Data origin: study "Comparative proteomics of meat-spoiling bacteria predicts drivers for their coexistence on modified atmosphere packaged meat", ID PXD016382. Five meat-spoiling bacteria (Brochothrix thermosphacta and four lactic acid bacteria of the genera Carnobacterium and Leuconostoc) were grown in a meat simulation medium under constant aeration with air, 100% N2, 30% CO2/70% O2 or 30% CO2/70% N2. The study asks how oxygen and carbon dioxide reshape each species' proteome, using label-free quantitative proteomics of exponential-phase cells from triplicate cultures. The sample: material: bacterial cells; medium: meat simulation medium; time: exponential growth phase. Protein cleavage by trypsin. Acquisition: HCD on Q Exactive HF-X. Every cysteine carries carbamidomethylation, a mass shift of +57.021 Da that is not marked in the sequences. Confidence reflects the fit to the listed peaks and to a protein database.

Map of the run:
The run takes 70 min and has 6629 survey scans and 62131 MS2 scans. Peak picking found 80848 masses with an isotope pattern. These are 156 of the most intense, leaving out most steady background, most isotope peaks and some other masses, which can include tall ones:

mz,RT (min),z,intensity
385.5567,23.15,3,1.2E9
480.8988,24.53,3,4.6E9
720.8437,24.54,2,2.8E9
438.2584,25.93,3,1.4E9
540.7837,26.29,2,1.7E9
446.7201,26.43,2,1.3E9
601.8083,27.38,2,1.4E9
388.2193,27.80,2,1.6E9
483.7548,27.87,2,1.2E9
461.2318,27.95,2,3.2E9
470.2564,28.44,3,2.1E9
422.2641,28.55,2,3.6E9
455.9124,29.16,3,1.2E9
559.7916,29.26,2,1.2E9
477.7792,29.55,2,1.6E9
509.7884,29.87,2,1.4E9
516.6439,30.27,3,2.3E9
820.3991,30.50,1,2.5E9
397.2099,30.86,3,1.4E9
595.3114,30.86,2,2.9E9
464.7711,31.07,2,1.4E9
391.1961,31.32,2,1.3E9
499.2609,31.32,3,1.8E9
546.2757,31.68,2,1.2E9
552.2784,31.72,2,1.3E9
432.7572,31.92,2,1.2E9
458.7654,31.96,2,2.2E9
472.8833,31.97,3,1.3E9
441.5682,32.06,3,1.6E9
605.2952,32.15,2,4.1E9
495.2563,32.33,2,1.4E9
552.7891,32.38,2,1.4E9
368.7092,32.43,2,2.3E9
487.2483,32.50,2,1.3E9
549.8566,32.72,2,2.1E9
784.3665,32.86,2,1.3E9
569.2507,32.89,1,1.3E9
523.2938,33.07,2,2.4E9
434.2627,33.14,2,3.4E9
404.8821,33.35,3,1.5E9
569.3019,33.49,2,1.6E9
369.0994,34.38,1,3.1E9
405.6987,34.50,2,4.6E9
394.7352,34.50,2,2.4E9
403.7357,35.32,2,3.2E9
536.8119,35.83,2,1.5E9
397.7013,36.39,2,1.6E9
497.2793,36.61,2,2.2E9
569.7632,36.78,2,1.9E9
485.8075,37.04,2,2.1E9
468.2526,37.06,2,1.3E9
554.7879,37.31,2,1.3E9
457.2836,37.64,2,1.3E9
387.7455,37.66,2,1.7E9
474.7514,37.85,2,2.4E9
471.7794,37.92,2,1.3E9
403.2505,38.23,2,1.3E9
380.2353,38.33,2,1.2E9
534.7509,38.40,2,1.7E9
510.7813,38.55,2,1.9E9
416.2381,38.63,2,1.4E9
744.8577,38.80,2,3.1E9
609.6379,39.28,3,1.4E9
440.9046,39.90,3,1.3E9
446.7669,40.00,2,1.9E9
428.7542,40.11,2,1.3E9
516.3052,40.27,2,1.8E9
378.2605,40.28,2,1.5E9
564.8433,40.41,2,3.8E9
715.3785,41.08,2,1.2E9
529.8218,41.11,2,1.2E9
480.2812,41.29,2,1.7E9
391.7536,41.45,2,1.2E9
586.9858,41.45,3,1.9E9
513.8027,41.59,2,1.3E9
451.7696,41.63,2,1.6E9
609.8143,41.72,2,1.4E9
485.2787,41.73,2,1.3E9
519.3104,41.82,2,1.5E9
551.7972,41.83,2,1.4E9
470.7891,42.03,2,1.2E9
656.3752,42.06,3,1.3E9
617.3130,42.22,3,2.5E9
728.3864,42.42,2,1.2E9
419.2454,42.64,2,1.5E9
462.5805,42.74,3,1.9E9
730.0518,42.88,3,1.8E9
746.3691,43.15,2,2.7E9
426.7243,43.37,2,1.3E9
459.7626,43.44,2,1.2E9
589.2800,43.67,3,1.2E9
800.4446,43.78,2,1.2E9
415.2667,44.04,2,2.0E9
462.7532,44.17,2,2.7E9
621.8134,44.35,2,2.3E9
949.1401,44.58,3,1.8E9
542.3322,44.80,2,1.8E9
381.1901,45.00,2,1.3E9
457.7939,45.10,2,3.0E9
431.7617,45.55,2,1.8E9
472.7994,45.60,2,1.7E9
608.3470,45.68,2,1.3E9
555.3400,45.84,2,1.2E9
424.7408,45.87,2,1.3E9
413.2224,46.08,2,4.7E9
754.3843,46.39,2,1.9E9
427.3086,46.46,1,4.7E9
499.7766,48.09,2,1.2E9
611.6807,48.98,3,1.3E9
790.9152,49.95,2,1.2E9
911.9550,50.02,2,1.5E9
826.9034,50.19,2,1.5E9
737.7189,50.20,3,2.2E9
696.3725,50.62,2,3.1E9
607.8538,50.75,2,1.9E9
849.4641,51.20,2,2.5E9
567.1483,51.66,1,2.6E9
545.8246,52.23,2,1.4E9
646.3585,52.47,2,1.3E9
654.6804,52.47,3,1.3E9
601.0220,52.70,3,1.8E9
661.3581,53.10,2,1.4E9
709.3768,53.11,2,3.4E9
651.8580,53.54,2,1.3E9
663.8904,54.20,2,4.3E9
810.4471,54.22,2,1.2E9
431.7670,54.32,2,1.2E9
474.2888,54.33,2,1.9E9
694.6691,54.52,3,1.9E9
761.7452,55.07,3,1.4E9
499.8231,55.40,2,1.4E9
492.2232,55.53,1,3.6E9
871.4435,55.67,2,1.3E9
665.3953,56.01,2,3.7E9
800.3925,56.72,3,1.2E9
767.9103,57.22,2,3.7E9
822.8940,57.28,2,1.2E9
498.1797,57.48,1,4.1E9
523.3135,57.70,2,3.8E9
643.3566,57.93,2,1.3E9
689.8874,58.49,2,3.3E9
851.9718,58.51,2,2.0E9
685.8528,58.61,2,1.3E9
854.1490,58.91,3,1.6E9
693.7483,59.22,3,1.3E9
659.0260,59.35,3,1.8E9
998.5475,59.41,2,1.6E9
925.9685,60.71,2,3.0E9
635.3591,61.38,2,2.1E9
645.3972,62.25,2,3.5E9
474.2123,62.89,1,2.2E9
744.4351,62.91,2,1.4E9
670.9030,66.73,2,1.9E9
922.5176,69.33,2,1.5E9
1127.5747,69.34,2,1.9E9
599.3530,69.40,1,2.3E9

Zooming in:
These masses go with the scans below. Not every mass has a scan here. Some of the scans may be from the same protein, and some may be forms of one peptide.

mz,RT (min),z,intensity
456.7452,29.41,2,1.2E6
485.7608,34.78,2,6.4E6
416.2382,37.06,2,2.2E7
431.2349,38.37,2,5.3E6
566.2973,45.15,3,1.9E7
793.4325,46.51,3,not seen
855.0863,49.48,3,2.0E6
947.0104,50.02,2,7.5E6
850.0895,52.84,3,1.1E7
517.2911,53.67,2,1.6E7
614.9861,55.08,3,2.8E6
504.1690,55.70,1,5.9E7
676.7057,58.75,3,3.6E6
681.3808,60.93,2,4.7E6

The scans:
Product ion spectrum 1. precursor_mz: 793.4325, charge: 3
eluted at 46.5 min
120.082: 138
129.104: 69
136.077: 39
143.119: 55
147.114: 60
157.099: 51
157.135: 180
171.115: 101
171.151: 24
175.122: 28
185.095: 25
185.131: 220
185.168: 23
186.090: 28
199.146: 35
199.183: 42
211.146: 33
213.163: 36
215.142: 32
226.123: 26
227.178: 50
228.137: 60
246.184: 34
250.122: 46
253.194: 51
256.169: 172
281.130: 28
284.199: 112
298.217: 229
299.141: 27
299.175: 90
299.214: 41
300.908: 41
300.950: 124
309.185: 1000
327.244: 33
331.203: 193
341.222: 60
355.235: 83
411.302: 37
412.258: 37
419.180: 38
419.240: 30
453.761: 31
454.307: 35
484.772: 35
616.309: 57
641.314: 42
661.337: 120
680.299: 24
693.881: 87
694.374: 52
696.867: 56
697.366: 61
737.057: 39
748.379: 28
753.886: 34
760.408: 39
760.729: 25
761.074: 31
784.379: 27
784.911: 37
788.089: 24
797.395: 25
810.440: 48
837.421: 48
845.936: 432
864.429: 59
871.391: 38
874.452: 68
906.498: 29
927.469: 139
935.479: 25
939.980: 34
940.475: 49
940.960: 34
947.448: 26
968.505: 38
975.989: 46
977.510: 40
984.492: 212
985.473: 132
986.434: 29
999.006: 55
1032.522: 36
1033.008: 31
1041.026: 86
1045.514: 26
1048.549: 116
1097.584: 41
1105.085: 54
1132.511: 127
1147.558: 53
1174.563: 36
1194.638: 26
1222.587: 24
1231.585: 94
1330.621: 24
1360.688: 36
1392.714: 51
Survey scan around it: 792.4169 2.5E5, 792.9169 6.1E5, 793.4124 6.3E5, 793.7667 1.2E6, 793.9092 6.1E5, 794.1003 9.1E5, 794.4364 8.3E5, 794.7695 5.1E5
Identified fragments: 147.114 y1, 246.184 y2, 1194.638 y10, 1392.714 y12, 696.867 y12++, 753.886 y13++, 797.395 y14++, 845.936 y15++, 927.469 y16++, 984.492 y17++, 1041.026 y18++, 1097.584 y19++, 185.131 b2, 298.217 b3, 411.302 b4, 129.104 y1-H2O, 837.421 y15-NH3++, 975.989 y17-NH3++, 1032.522 y18-NH3++, 157.135 a2, 281.130 int(PSN-H2O), 299.141 int(PSN), 341.222 int(ILN), 454.307 int(IILN), 136.077 immonium Y, 697.366 y12++ isotope
ID: AIILNYPSNPTGVTYNREEVK
Estimated confidence: fairly confident, 90%
Protein: Aminotransferase (RAK27_07415, A0AAW9K0T9)

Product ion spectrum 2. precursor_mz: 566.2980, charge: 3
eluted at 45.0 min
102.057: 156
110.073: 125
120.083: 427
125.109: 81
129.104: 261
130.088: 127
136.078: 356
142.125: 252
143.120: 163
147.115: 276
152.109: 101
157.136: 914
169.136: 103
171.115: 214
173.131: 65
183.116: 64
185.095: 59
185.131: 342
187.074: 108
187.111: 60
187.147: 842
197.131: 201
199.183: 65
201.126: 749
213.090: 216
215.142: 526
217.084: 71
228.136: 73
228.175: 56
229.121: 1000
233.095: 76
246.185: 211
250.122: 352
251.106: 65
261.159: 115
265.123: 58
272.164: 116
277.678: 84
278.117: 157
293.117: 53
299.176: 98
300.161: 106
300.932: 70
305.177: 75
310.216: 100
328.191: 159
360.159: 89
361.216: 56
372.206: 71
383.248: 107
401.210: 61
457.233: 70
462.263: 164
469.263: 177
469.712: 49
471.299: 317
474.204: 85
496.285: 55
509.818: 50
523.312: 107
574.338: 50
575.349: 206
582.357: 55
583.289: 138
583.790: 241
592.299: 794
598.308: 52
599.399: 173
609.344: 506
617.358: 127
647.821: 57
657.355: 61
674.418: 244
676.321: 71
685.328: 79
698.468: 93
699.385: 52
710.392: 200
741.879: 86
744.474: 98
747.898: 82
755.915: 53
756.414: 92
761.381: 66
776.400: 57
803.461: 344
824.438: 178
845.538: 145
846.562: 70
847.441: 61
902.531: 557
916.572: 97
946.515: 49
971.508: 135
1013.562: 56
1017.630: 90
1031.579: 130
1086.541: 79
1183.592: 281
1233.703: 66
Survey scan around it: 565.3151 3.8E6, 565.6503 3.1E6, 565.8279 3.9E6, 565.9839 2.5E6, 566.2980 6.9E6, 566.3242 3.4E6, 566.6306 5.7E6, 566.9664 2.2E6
Identified fragments: 147.115 y1, 246.185 y2, 383.248 y3, 609.344 y5, 305.177 y5++, 710.392 y6, 824.438 y7, 971.508 y8, 1086.541 y9, 1183.592 y10, 592.299 y10++, 685.328 y12++, 741.879 y13++, 215.142 b2, 129.104 y1-H2O, 130.088 y1-NH3, 228.175 y2-H2O, 583.289 y10-H2O++, 583.790 y10-NH3++, 647.821 y11-H2O++, 676.321 y12-H2O++, 197.131 b2-H2O, 310.216 b3-H2O, 496.285 b5-H2O, 187.147 a2, 272.164 int(TLG), 300.161 int(LGE), 360.159 int(PDF), 401.210 int(TLGE), 474.204 int(PDFN), 102.057 immonium E, 110.073 immonium H, 120.083 immonium F
ID: LTLGEPDFNTPEHVK
Estimated confidence: confident, 99%
Protein: Aminotransferase (RAK27_07415, A0AAW9K0T9)
Apparently also in the isolation window: VEVEVITDVK (2+), giving 229.121 b2, 328.191 b3, 361.216 y3, 457.233 b4, 462.263 y4, 575.349 y5, 674.418 y6, 803.461 y7, 902.531 y8, 1031.579 y9

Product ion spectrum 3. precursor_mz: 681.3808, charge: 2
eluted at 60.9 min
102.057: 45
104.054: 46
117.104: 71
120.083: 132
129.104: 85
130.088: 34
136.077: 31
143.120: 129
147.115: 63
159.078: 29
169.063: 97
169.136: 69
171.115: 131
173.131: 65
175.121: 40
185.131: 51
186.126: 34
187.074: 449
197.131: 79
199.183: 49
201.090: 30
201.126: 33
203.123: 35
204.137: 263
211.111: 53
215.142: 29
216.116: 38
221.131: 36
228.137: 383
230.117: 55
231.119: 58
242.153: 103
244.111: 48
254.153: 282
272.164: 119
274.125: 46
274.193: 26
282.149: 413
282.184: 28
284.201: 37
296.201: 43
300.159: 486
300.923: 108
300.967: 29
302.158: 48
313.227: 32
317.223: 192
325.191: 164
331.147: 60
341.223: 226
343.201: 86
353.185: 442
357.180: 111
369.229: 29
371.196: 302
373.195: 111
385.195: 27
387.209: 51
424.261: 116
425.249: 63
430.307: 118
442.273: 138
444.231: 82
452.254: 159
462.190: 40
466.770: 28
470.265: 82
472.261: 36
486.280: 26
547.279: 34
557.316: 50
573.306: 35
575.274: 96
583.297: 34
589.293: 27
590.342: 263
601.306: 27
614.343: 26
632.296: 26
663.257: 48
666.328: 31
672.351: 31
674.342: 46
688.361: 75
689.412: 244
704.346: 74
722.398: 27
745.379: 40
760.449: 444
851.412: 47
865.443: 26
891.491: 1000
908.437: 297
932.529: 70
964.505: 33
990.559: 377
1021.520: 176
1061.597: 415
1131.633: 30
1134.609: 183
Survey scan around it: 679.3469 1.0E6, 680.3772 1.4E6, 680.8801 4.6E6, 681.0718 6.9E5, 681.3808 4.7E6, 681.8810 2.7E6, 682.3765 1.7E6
Identified fragments: 147.115 y1, 204.137 y2, 317.223 y3, 430.307 y4, 590.342 y5, 689.412 y6, 760.449 y7, 891.491 y8, 990.559 y9, 1061.597 y10, 187.074 b2, 300.159 b3, 371.196 b4, 470.265 b5, 601.306 b6, 672.351 b7, 129.104 y1-H2O, 130.088 y1-NH3, 186.126 y2-H2O, 169.063 b2-H2O, 282.149 b3-H2O, 353.185 b4-H2O, 452.254 b5-H2O, 583.297 b6-H2O, 102.057 a1, 159.078 a2, 272.164 a3, 343.201 a4, 442.273 a5, 143.120 int(GI-CO), 171.115 int(GI), 185.131 int(IA), 203.123 int(VM-CO), 231.119 int(VM), 242.153 int(GIA), 274.125 int(CL), 284.201 int(IAV), 302.158 int(AVM), 331.147 int(AVC), 341.223 int(GIAV), 373.195 int(VCL), 387.209 int(CLL), 444.231 int(AVCL), 462.190 int(MAVC), 486.280 int(VCLL), 104.054 immonium M
ID: EGIAVMAVCLLGK as its M+1 isotope
Estimated confidence: confident, 99%
Protein: 2-C-methyl-D-erythritol 2,4-cyclodiphosphate synthase (ispF, A0AAW9K1A6)

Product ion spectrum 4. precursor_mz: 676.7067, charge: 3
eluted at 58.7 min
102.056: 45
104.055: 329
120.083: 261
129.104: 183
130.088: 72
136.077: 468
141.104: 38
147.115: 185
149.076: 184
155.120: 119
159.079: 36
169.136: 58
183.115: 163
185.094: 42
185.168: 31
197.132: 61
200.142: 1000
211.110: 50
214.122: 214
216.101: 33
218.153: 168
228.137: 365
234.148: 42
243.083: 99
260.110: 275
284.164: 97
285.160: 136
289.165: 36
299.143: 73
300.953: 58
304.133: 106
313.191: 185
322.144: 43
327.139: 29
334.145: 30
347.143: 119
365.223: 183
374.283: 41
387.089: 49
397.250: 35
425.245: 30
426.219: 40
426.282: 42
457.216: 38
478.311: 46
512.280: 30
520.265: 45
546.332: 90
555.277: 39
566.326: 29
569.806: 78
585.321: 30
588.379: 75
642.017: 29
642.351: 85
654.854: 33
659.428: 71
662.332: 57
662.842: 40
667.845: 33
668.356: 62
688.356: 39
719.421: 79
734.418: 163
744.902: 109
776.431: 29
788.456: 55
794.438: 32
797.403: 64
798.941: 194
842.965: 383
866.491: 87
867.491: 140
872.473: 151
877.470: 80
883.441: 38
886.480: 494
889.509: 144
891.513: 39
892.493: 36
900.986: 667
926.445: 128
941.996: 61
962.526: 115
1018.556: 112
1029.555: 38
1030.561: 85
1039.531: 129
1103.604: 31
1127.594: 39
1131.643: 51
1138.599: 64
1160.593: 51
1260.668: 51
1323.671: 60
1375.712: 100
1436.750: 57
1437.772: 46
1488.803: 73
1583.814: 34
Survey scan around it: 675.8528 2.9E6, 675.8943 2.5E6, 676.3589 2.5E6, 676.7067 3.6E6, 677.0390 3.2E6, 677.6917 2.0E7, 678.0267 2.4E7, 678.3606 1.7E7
Identified fragments: 147.115 y1, 218.153 y2, 365.223 y3, 183.115 y3++, 478.311 y4, 1127.594 y10, 642.351 y11++, 734.418 y13++, 798.941 y14++, 872.473 y15++, 900.986 y16++, 228.137 b2, 285.160 b3, 129.104 y1-H2O, 130.088 y1-NH3, 211.110 b2-NH3, 200.142 a2, 334.145 int(GFE), 102.056 immonium E, 120.083 immonium F, 136.077 immonium Y
ID: NLGFEIARPNGAFYIFAK
Estimated confidence: confident, 99%
Protein: Aminotransferase (RAK27_07415, A0AAW9K0T9)
Apparently also in the isolation window: MQSPVLDELETEIGDKVK (3+), giving 260.110 b2, 347.143 b3, 374.283 y3, 546.332 y5, 788.456 y7, 889.509 y8, 1018.556 y9, 1131.643 y10, 1375.712 y12, 1488.803 y13

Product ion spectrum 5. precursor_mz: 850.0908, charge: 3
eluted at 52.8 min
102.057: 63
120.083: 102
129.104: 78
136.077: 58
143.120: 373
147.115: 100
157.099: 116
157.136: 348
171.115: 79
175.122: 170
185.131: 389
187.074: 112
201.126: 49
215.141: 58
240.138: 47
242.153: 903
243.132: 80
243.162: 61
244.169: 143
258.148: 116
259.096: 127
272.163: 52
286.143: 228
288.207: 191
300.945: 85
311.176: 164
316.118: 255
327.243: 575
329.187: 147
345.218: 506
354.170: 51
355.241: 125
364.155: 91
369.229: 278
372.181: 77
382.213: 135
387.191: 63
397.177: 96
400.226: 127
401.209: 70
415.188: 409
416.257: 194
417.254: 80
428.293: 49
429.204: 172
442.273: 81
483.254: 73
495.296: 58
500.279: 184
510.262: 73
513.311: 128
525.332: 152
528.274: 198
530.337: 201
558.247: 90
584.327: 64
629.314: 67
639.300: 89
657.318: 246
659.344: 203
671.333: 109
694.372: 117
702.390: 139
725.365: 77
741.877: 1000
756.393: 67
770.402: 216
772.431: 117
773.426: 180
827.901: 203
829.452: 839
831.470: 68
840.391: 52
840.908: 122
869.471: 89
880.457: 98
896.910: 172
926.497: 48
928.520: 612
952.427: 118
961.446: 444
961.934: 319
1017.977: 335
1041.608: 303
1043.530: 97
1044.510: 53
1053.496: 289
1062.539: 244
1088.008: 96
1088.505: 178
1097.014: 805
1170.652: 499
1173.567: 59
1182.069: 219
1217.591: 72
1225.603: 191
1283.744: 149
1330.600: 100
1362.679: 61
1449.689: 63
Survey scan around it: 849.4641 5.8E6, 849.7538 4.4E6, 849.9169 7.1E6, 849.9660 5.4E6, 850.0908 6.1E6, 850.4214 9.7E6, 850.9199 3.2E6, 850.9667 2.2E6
Identified fragments: 175.122 y1, 288.207 y2, 417.254 y3, 530.337 y4, 702.390 y6, 773.426 y7, 1062.539 y10, 1225.603 y11, 1362.679 y12, 1449.689 y13, 896.910 y16++, 1017.977 y18++, 1053.496 y19++, 1097.014 y20++, 1182.069 y22++, 1217.591 y23++, 185.131 b2, 242.153 b3, 355.241 b4, 442.273 b5, 513.311 b6, 400.226 y3-NH3, 756.393 y7-NH3, 952.427 y17-H2O++, 1088.008 y20-H2O++, 1088.505 y20-NH3++, 495.296 b6-H2O, 157.136 a2, 327.243 a4, 240.138 int(GIS-H2O), 258.148 int(GIS), 272.163 int(ISA), 286.143 int(GDL), 329.187 int(AGIS), 401.209 int(SAIE), 415.188 int(GDLE), 102.057 immonium E, 136.077 immonium Y
ID: LAGISAIENNDSHYTGMAGDLELR as its M+1 isotope
Estimated confidence: confident, 99%
Protein: Aminotransferase (RAK27_07415, A0AAW9K0T9)

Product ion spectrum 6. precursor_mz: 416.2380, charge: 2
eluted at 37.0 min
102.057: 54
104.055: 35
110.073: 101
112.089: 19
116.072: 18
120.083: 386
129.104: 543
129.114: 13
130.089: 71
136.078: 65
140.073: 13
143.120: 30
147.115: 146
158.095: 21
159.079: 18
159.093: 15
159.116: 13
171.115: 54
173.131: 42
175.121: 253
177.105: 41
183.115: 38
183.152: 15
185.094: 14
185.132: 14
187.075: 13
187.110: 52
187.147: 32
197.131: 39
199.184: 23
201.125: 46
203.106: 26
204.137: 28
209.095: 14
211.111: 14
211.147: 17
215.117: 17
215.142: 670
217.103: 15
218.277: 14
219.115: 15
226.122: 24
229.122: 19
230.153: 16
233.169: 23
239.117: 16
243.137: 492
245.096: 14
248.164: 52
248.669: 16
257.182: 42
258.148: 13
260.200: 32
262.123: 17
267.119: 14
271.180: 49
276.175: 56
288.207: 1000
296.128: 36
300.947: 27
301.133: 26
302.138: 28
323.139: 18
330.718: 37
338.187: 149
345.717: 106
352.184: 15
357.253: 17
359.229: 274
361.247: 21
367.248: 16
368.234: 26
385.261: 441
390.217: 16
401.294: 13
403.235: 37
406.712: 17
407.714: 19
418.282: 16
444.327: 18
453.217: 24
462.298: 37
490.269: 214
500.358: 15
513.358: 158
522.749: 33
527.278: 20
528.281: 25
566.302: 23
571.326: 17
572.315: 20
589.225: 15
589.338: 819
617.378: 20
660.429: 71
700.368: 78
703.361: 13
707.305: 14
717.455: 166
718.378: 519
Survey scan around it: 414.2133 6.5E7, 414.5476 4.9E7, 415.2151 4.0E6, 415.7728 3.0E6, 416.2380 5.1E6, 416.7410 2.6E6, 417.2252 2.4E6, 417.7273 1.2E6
Identified fragments: 175.121 y1, 288.207 y2, 403.235 y3, 490.269 y4, 589.338 y5, 718.378 y6, 243.137 b2, 158.095 y1-NH3, 271.180 y2-NH3, 571.326 y5-H2O, 572.315 y5-NH3, 700.368 y6-H2O, 215.142 a2, 159.116 int(VS-CO), 187.110 int(VS), 201.125 int(EV-CO), 211.111 int(EV-H2O), 229.122 int(EV), 302.138 int(VSD), 102.057 immonium E, 112.089 immonium R-NH3, 129.114 immonium R
ID: IEVSDIR
Estimated confidence: confident, 99%
Protein: Aminotransferase (RAK27_07415, A0AAW9K0T9)
Apparently also in the isolation window: LGFKPIR (2+), giving 171.115 b2, 385.261 y3, 513.358 y4, 660.429 y5, 717.455 y6

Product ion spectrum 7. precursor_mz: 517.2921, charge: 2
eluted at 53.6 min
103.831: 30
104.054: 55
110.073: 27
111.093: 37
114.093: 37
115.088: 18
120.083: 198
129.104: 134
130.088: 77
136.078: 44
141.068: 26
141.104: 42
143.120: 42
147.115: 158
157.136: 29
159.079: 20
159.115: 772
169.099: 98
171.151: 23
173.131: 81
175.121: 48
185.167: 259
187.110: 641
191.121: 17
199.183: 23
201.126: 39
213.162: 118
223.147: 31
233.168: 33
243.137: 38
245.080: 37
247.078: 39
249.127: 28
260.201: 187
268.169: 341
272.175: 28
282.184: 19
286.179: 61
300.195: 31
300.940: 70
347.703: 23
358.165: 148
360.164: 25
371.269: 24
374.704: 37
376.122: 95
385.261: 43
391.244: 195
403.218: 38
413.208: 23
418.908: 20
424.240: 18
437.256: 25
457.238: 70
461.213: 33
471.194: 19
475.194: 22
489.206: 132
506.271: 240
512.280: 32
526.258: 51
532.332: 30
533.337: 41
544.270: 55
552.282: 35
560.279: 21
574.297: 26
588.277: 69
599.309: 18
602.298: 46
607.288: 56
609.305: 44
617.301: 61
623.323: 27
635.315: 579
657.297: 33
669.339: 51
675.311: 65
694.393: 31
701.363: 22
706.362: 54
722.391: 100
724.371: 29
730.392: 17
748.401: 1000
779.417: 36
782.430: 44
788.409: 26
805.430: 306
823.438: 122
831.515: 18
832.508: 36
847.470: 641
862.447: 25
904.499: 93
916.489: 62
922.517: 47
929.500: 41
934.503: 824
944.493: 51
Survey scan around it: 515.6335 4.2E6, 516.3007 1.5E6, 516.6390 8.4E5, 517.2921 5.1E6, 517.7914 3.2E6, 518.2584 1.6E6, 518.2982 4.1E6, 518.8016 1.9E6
Identified fragments: 147.115 y1, 260.201 y2, 391.244 y3, 506.271 y4, 635.315 y5, 748.401 y6, 374.704 y6++, 847.470 y7, 424.240 y7++, 934.503 y8, 187.110 b2, 286.179 b3, 129.104 y1-H2O, 130.088 y1-NH3, 617.301 y5-H2O, 730.392 y6-H2O, 916.489 y8-H2O, 169.099 b2-H2O, 268.169 b3-H2O, 159.115 a2, 185.167 int(VI-CO), 213.162 int(VI), 243.137 int(IE), 245.080 int(ED), 247.078 int(DM), 282.184 int(SVI-H2O), 300.195 int(SVI), 358.165 int(IED), 360.164 int(DML), 376.122 int(EDM), 457.238 int(VIED), 489.206 int(IEDM), 104.054 immonium M
ID: VSVIEDMLK
Estimated confidence: confident, 99%
Protein: Aminotransferase (RAK27_07415, A0AAW9K0T9)

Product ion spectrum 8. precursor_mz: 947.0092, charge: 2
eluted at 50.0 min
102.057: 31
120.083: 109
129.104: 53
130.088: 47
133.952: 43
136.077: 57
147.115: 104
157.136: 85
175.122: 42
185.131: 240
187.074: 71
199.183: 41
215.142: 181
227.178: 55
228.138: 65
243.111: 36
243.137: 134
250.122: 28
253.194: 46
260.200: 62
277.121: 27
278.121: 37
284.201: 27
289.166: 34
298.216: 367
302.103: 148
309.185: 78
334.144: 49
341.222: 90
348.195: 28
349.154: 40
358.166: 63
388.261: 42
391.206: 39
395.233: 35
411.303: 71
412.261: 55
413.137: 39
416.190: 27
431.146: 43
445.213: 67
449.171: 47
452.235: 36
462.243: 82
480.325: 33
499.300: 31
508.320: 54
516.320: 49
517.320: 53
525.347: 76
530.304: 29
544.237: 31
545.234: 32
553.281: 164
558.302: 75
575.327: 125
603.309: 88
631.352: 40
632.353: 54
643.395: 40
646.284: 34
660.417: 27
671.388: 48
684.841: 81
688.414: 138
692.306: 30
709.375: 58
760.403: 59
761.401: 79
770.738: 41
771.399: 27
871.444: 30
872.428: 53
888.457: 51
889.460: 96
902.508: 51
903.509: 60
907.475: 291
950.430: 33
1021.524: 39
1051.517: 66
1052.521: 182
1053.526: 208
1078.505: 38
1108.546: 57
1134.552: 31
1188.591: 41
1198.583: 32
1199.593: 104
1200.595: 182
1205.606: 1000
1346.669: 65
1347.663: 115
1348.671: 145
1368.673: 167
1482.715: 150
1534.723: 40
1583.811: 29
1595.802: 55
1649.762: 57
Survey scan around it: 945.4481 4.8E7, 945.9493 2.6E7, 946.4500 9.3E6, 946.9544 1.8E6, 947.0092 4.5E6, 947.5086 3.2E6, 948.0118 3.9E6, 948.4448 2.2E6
Against scan 1, the neutral mass is about 485.27 Da lighter. Recurring here: that scan's b2, b3 and b4. Moved by the same mass, divided by the ion's charge: that scan's y10 to 709.375 (y6 here), y15++ to 603.309 (y11++ here), y16++ to 684.841 (y12++ here).
Identified fragments: 175.122 y1, 289.166 y2, 452.235 y3, 553.281 y4, 709.375 y6, 907.475 y8, 1021.524 y9, 1108.546 y10, 1205.606 y11, 603.309 y11++, 1368.673 y12, 684.841 y12++, 1482.715 y13, 1595.802 y14, 185.131 b2, 298.216 b3, 411.303 b4, 525.347 b5, 688.414 b6, 889.460 y8-H2O, 1188.591 y11-NH3, 508.320 b5-NH3, 671.388 b6-NH3, 157.136 a2, 660.417 a6, 199.183 int(II-CO), 227.178 int(II), 228.138 int(LN), 341.222 int(ILN), 391.206 int(LNY), 136.077 immonium Y
ID: AIILNYPSNPTGVTYNR
Estimated confidence: confident, 99%
Protein: Aminotransferase (RAK27_07415, A0AAW9K0T9)

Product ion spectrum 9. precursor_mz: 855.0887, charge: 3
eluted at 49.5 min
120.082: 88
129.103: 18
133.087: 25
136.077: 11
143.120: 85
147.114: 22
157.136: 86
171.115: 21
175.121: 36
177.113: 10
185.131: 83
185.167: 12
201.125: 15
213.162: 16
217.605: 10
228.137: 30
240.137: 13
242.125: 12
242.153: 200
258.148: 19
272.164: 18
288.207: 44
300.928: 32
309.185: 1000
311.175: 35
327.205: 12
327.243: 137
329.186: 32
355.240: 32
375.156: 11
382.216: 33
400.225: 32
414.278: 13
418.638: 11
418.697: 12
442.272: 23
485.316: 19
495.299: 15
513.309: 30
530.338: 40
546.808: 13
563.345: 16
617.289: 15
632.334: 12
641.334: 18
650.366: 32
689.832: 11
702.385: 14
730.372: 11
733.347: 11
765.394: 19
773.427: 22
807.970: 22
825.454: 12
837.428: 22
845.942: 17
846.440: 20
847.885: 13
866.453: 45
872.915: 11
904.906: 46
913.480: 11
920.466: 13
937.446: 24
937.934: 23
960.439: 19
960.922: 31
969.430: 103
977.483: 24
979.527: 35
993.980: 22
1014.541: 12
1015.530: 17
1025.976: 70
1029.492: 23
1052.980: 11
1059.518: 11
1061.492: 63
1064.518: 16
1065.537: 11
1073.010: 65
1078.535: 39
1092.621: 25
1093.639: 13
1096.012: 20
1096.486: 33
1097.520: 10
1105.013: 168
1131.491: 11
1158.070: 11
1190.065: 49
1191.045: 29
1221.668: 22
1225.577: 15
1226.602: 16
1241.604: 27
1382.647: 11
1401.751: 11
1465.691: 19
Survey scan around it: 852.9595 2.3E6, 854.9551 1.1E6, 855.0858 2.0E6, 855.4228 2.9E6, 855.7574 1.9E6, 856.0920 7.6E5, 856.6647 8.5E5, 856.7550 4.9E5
Identified fragments: 175.121 y1, 288.207 y2, 530.338 y4, 702.385 y6, 773.427 y7, 920.466 y8, 977.483 y9, 1078.535 y10, 1241.604 y11, 689.832 y12++, 1465.691 y13, 733.347 y13++, 847.885 y15++, 904.906 y16++, 969.430 y17++, 1025.976 y18++, 1061.492 y19++, 1105.013 y20++, 1190.065 y22++, 1225.577 y23++, 185.131 b2, 242.153 b3, 355.240 b4, 442.272 b5, 513.309 b6, 400.225 y3-NH3, 913.480 y9-CH4SO, 1014.541 y10-CH4SO, 872.915 y16-CH4SO++, 960.922 y17-NH3++, 993.980 y18-CH4SO++, 1029.492 y19-CH4SO++, 1052.980 y19-NH3++, 1073.010 y20-CH4SO++, 1096.012 y20-H2O++, 1096.486 y20-NH3++, 1158.070 y22-CH4SO++, 495.299 b6-H2O, 157.136 a2, 327.243 a4, 414.278 a5, 485.316 a6, 240.137 int(GIS-H2O), 258.148 int(GIS), 272.164 int(ISA), 329.186 int(AGIS), 136.077 immonium Y
ID: LAGISAIENNDSHYTGM[+15.9949]AGDLELR
Estimated confidence: confident, 99%
Protein: Aminotransferase (RAK27_07415, A0AAW9K0T9)
Apparently also in the isolation window: ASDTLELLTDSPYKR (2+), giving 375.156 b4, 617.289 b6, 650.366 y5, 730.372 b7, 765.394 y6, 866.453 y7, 979.527 y8, 1092.621 y9, 1221.668 y10

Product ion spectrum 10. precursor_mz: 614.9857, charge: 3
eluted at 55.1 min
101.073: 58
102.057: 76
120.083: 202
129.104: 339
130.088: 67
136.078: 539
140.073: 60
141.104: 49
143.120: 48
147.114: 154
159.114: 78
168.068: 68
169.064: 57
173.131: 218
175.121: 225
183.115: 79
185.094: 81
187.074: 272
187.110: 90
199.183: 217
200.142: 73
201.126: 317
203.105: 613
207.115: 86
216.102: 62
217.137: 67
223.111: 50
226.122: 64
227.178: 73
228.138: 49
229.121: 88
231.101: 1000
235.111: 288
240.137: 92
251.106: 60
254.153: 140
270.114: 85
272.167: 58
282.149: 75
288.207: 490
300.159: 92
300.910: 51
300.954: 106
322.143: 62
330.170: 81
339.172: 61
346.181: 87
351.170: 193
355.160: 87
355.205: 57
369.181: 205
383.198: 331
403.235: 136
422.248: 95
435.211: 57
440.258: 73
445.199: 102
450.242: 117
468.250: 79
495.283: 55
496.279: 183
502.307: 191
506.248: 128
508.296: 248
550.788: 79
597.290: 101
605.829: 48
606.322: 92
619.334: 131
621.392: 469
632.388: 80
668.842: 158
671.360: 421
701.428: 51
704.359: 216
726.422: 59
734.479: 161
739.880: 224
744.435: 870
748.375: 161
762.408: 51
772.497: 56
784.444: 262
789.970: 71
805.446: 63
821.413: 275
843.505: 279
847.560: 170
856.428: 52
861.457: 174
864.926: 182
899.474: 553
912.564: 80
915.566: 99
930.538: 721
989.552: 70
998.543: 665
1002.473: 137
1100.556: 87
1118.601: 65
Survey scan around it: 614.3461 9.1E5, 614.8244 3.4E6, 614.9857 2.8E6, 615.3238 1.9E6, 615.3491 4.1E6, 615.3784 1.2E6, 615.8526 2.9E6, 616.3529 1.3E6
Identified fragments: 175.121 y1, 435.211 y3, 506.248 y4, 619.334 y5, 748.375 y6, 861.457 y7, 989.552 y8, 495.283 y8++, 1118.601 y9, 739.880 y13++, 821.413 y14++, 864.926 y15++, 201.126 b2, 668.842 b12++, 704.359 b13++, 550.788 y9-H2O++, 856.428 y15-NH3++, 183.115 b2-H2O, 346.181 b3-H2O, 173.131 a2, 322.143 int(SYA), 102.057 immonium E, 136.078 immonium Y
ID: LSYAASMEKLELAMER as its M+1 isotope
Estimated confidence: leaning, 80%
Alternatives: LSYAASMEKLEIAMER as its M+1 isotope [doubtful, 15%]
Mass alone cannot separate the I and L versions.
Protein: Aminotransferase (RAK27_07415, A0AAW9K0T9)

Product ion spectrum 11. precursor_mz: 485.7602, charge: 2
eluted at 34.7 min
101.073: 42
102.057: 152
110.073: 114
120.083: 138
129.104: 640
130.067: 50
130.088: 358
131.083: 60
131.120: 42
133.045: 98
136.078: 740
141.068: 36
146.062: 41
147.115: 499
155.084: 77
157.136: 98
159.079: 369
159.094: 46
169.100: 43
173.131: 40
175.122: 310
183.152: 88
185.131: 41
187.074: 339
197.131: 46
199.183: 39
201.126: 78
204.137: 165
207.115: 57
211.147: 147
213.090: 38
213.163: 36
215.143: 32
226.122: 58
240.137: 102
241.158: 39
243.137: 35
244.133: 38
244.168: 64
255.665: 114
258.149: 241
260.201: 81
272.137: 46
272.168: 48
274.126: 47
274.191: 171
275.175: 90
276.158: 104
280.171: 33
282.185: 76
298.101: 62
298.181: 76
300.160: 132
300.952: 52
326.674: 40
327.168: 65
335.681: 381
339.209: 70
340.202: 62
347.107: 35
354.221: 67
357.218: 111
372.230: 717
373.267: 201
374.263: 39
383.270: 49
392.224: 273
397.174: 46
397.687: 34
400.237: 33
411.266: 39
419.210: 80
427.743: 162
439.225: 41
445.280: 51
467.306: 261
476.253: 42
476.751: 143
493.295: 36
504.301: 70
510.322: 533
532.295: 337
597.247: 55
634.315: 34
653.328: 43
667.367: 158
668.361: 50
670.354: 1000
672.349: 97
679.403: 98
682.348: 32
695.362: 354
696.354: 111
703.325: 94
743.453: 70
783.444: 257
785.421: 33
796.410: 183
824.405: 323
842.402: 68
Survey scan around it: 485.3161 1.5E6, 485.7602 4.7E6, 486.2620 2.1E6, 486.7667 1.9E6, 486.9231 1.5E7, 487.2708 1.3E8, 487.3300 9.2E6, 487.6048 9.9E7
Identified fragments: 147.115 y1, 276.158 y2, 439.225 y3, 272.137 b2, 419.210 b3, 532.295 b4, 695.362 b5, 824.405 b6, 129.104 y1-H2O, 130.088 y1-NH3, 258.149 y2-H2O, 682.348 y5-NH3, 504.301 a4, 667.367 a5, 796.410 a6, 476.751 precursor-H2O++, 102.057 immonium E, 120.083 immonium F, 136.078 immonium Y
ID: RDFLYEK
Estimated confidence: fairly confident, 90%
Protein: Aminotransferase (RAK27_07415, A0AAW9K0T9)

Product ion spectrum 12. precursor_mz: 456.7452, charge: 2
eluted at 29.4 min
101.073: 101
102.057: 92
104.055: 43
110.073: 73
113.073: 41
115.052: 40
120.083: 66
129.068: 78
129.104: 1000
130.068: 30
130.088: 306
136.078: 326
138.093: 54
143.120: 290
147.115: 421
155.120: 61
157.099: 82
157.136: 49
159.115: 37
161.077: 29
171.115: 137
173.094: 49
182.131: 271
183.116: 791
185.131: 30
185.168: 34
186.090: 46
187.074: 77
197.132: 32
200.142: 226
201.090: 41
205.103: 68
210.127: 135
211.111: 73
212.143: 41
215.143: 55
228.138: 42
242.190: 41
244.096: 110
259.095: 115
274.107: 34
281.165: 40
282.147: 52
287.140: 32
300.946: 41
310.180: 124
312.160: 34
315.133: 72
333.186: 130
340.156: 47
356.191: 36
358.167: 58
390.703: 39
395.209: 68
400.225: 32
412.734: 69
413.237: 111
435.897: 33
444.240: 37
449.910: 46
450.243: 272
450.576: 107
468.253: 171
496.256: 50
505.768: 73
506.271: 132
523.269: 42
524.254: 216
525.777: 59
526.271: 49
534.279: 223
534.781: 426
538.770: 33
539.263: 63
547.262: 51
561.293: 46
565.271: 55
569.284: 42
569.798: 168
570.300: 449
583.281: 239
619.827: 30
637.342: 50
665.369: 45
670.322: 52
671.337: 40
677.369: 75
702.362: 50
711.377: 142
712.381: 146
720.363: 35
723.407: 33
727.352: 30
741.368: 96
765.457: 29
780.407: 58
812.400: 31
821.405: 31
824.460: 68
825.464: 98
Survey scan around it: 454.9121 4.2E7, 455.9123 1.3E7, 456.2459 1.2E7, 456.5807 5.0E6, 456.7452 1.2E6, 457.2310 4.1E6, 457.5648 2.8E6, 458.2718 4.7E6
Identified fragments: 147.115 y1, 569.284 y4, 741.368 y6, 171.115 b2, 129.104 y1-H2O, 130.088 y1-NH3, 677.369 y6-CH4SO, 143.120 a2, 101.073 immonium Q, 104.055 immonium M, 120.083 immonium F
ID: AVATFM[+15.9949]QK as its M+1 isotope
Estimated confidence: tentative, 50%
Alternatives: anything else [tentative, 50%]
Protein: Aminotransferase (RAK27_07415, A0AAW9K0T9), if the peptide is right

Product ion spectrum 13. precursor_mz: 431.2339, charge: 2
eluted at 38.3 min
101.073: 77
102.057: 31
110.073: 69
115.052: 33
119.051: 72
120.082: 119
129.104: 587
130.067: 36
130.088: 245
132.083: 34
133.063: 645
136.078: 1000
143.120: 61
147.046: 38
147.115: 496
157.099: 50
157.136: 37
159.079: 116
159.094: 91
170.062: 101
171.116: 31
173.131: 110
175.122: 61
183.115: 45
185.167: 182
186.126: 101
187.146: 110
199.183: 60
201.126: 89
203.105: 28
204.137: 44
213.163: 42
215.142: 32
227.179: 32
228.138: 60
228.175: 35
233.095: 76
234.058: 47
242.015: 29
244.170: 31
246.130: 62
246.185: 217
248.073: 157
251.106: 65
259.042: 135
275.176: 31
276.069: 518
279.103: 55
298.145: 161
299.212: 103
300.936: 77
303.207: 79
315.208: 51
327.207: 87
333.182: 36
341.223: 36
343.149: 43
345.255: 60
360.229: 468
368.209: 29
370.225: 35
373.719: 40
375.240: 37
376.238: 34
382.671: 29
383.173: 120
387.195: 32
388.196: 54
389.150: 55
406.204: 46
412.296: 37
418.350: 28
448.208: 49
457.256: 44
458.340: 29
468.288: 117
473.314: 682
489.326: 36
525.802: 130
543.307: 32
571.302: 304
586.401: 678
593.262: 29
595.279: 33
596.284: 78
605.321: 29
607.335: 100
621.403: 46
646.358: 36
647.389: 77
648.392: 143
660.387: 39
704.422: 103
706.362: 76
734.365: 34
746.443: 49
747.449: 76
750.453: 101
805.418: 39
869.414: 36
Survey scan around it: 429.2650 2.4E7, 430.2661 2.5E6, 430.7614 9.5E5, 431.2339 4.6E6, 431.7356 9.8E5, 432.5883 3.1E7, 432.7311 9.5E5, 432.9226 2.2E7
Identified fragments: 147.115 y1, 246.185 y2, 303.207 y3, 360.229 y4, 473.314 y5, 586.401 y6, 373.719 y7++, 276.069 b2, 389.150 b3, 129.104 y1-H2O, 130.088 y1-NH3, 228.175 y2-H2O, 248.073 a2, 228.138 int(IGG), 327.207 int(IGGV), 341.223 int(IIGG)
ID: DCIIGGVK
Estimated confidence: confident, 99%
Protein: 2-C-methyl-D-erythritol 2,4-cyclodiphosphate synthase (ispF, A0AAW9K1A6)

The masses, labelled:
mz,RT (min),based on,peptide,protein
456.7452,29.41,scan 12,AVATFM[+15.9949]QK as its M+1 isotope (uncertain),"Aminotransferase (A0AAW9K0T9), if the peptide is right"
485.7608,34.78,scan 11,RDFLYEK,Aminotransferase (A0AAW9K0T9)
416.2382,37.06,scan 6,IEVSDIR,Aminotransferase (A0AAW9K0T9)
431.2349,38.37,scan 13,DCIIGGVK,ispF
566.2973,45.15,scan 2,LTLGEPDFNTPEHVK,Aminotransferase (A0AAW9K0T9)
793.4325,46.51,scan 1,AIILNYPSNPTGVTYNREEVK,Aminotransferase (A0AAW9K0T9)
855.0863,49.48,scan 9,LAGISAIENNDSHYTGM[+15.9949]AGDLELR,Aminotransferase (A0AAW9K0T9)
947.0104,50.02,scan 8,AIILNYPSNPTGVTYNR,Aminotransferase (A0AAW9K0T9)
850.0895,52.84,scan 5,LAGISAIENNDSHYTGMAGDLELR as its M+1 isotope,Aminotransferase (A0AAW9K0T9)
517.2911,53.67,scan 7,VSVIEDMLK,Aminotransferase (A0AAW9K0T9)
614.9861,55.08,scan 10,LSYAASMEKLELAMER as its M+1 isotope (I or L uncertain),Aminotransferase (A0AAW9K0T9)
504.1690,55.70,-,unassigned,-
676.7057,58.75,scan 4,NLGFEIARPNGAFYIFAK,Aminotransferase (A0AAW9K0T9)
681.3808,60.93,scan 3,EGIAVMAVCLLGK as its M+1 isotope,ispF

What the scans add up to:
- Scans 1, 2, 4, 5, 6, 7, 8, 9, 10 and 11: 9 peptides of Aminotransferase (RAK27_07415, A0AAW9K0T9). These scans cover residues 15-21, 27-74, 170-190, 300-306, 309-326 and 366-381 of its 393 residues. Scan 12 may belong here too.
- Scans 3 and 13: 2 peptides of 2-C-methyl-D-erythritol 2,4-cyclodiphosphate synthase (ispF, A0AAW9K1A6). These scans cover residues 17-24 and 144-156 of its 162 residues.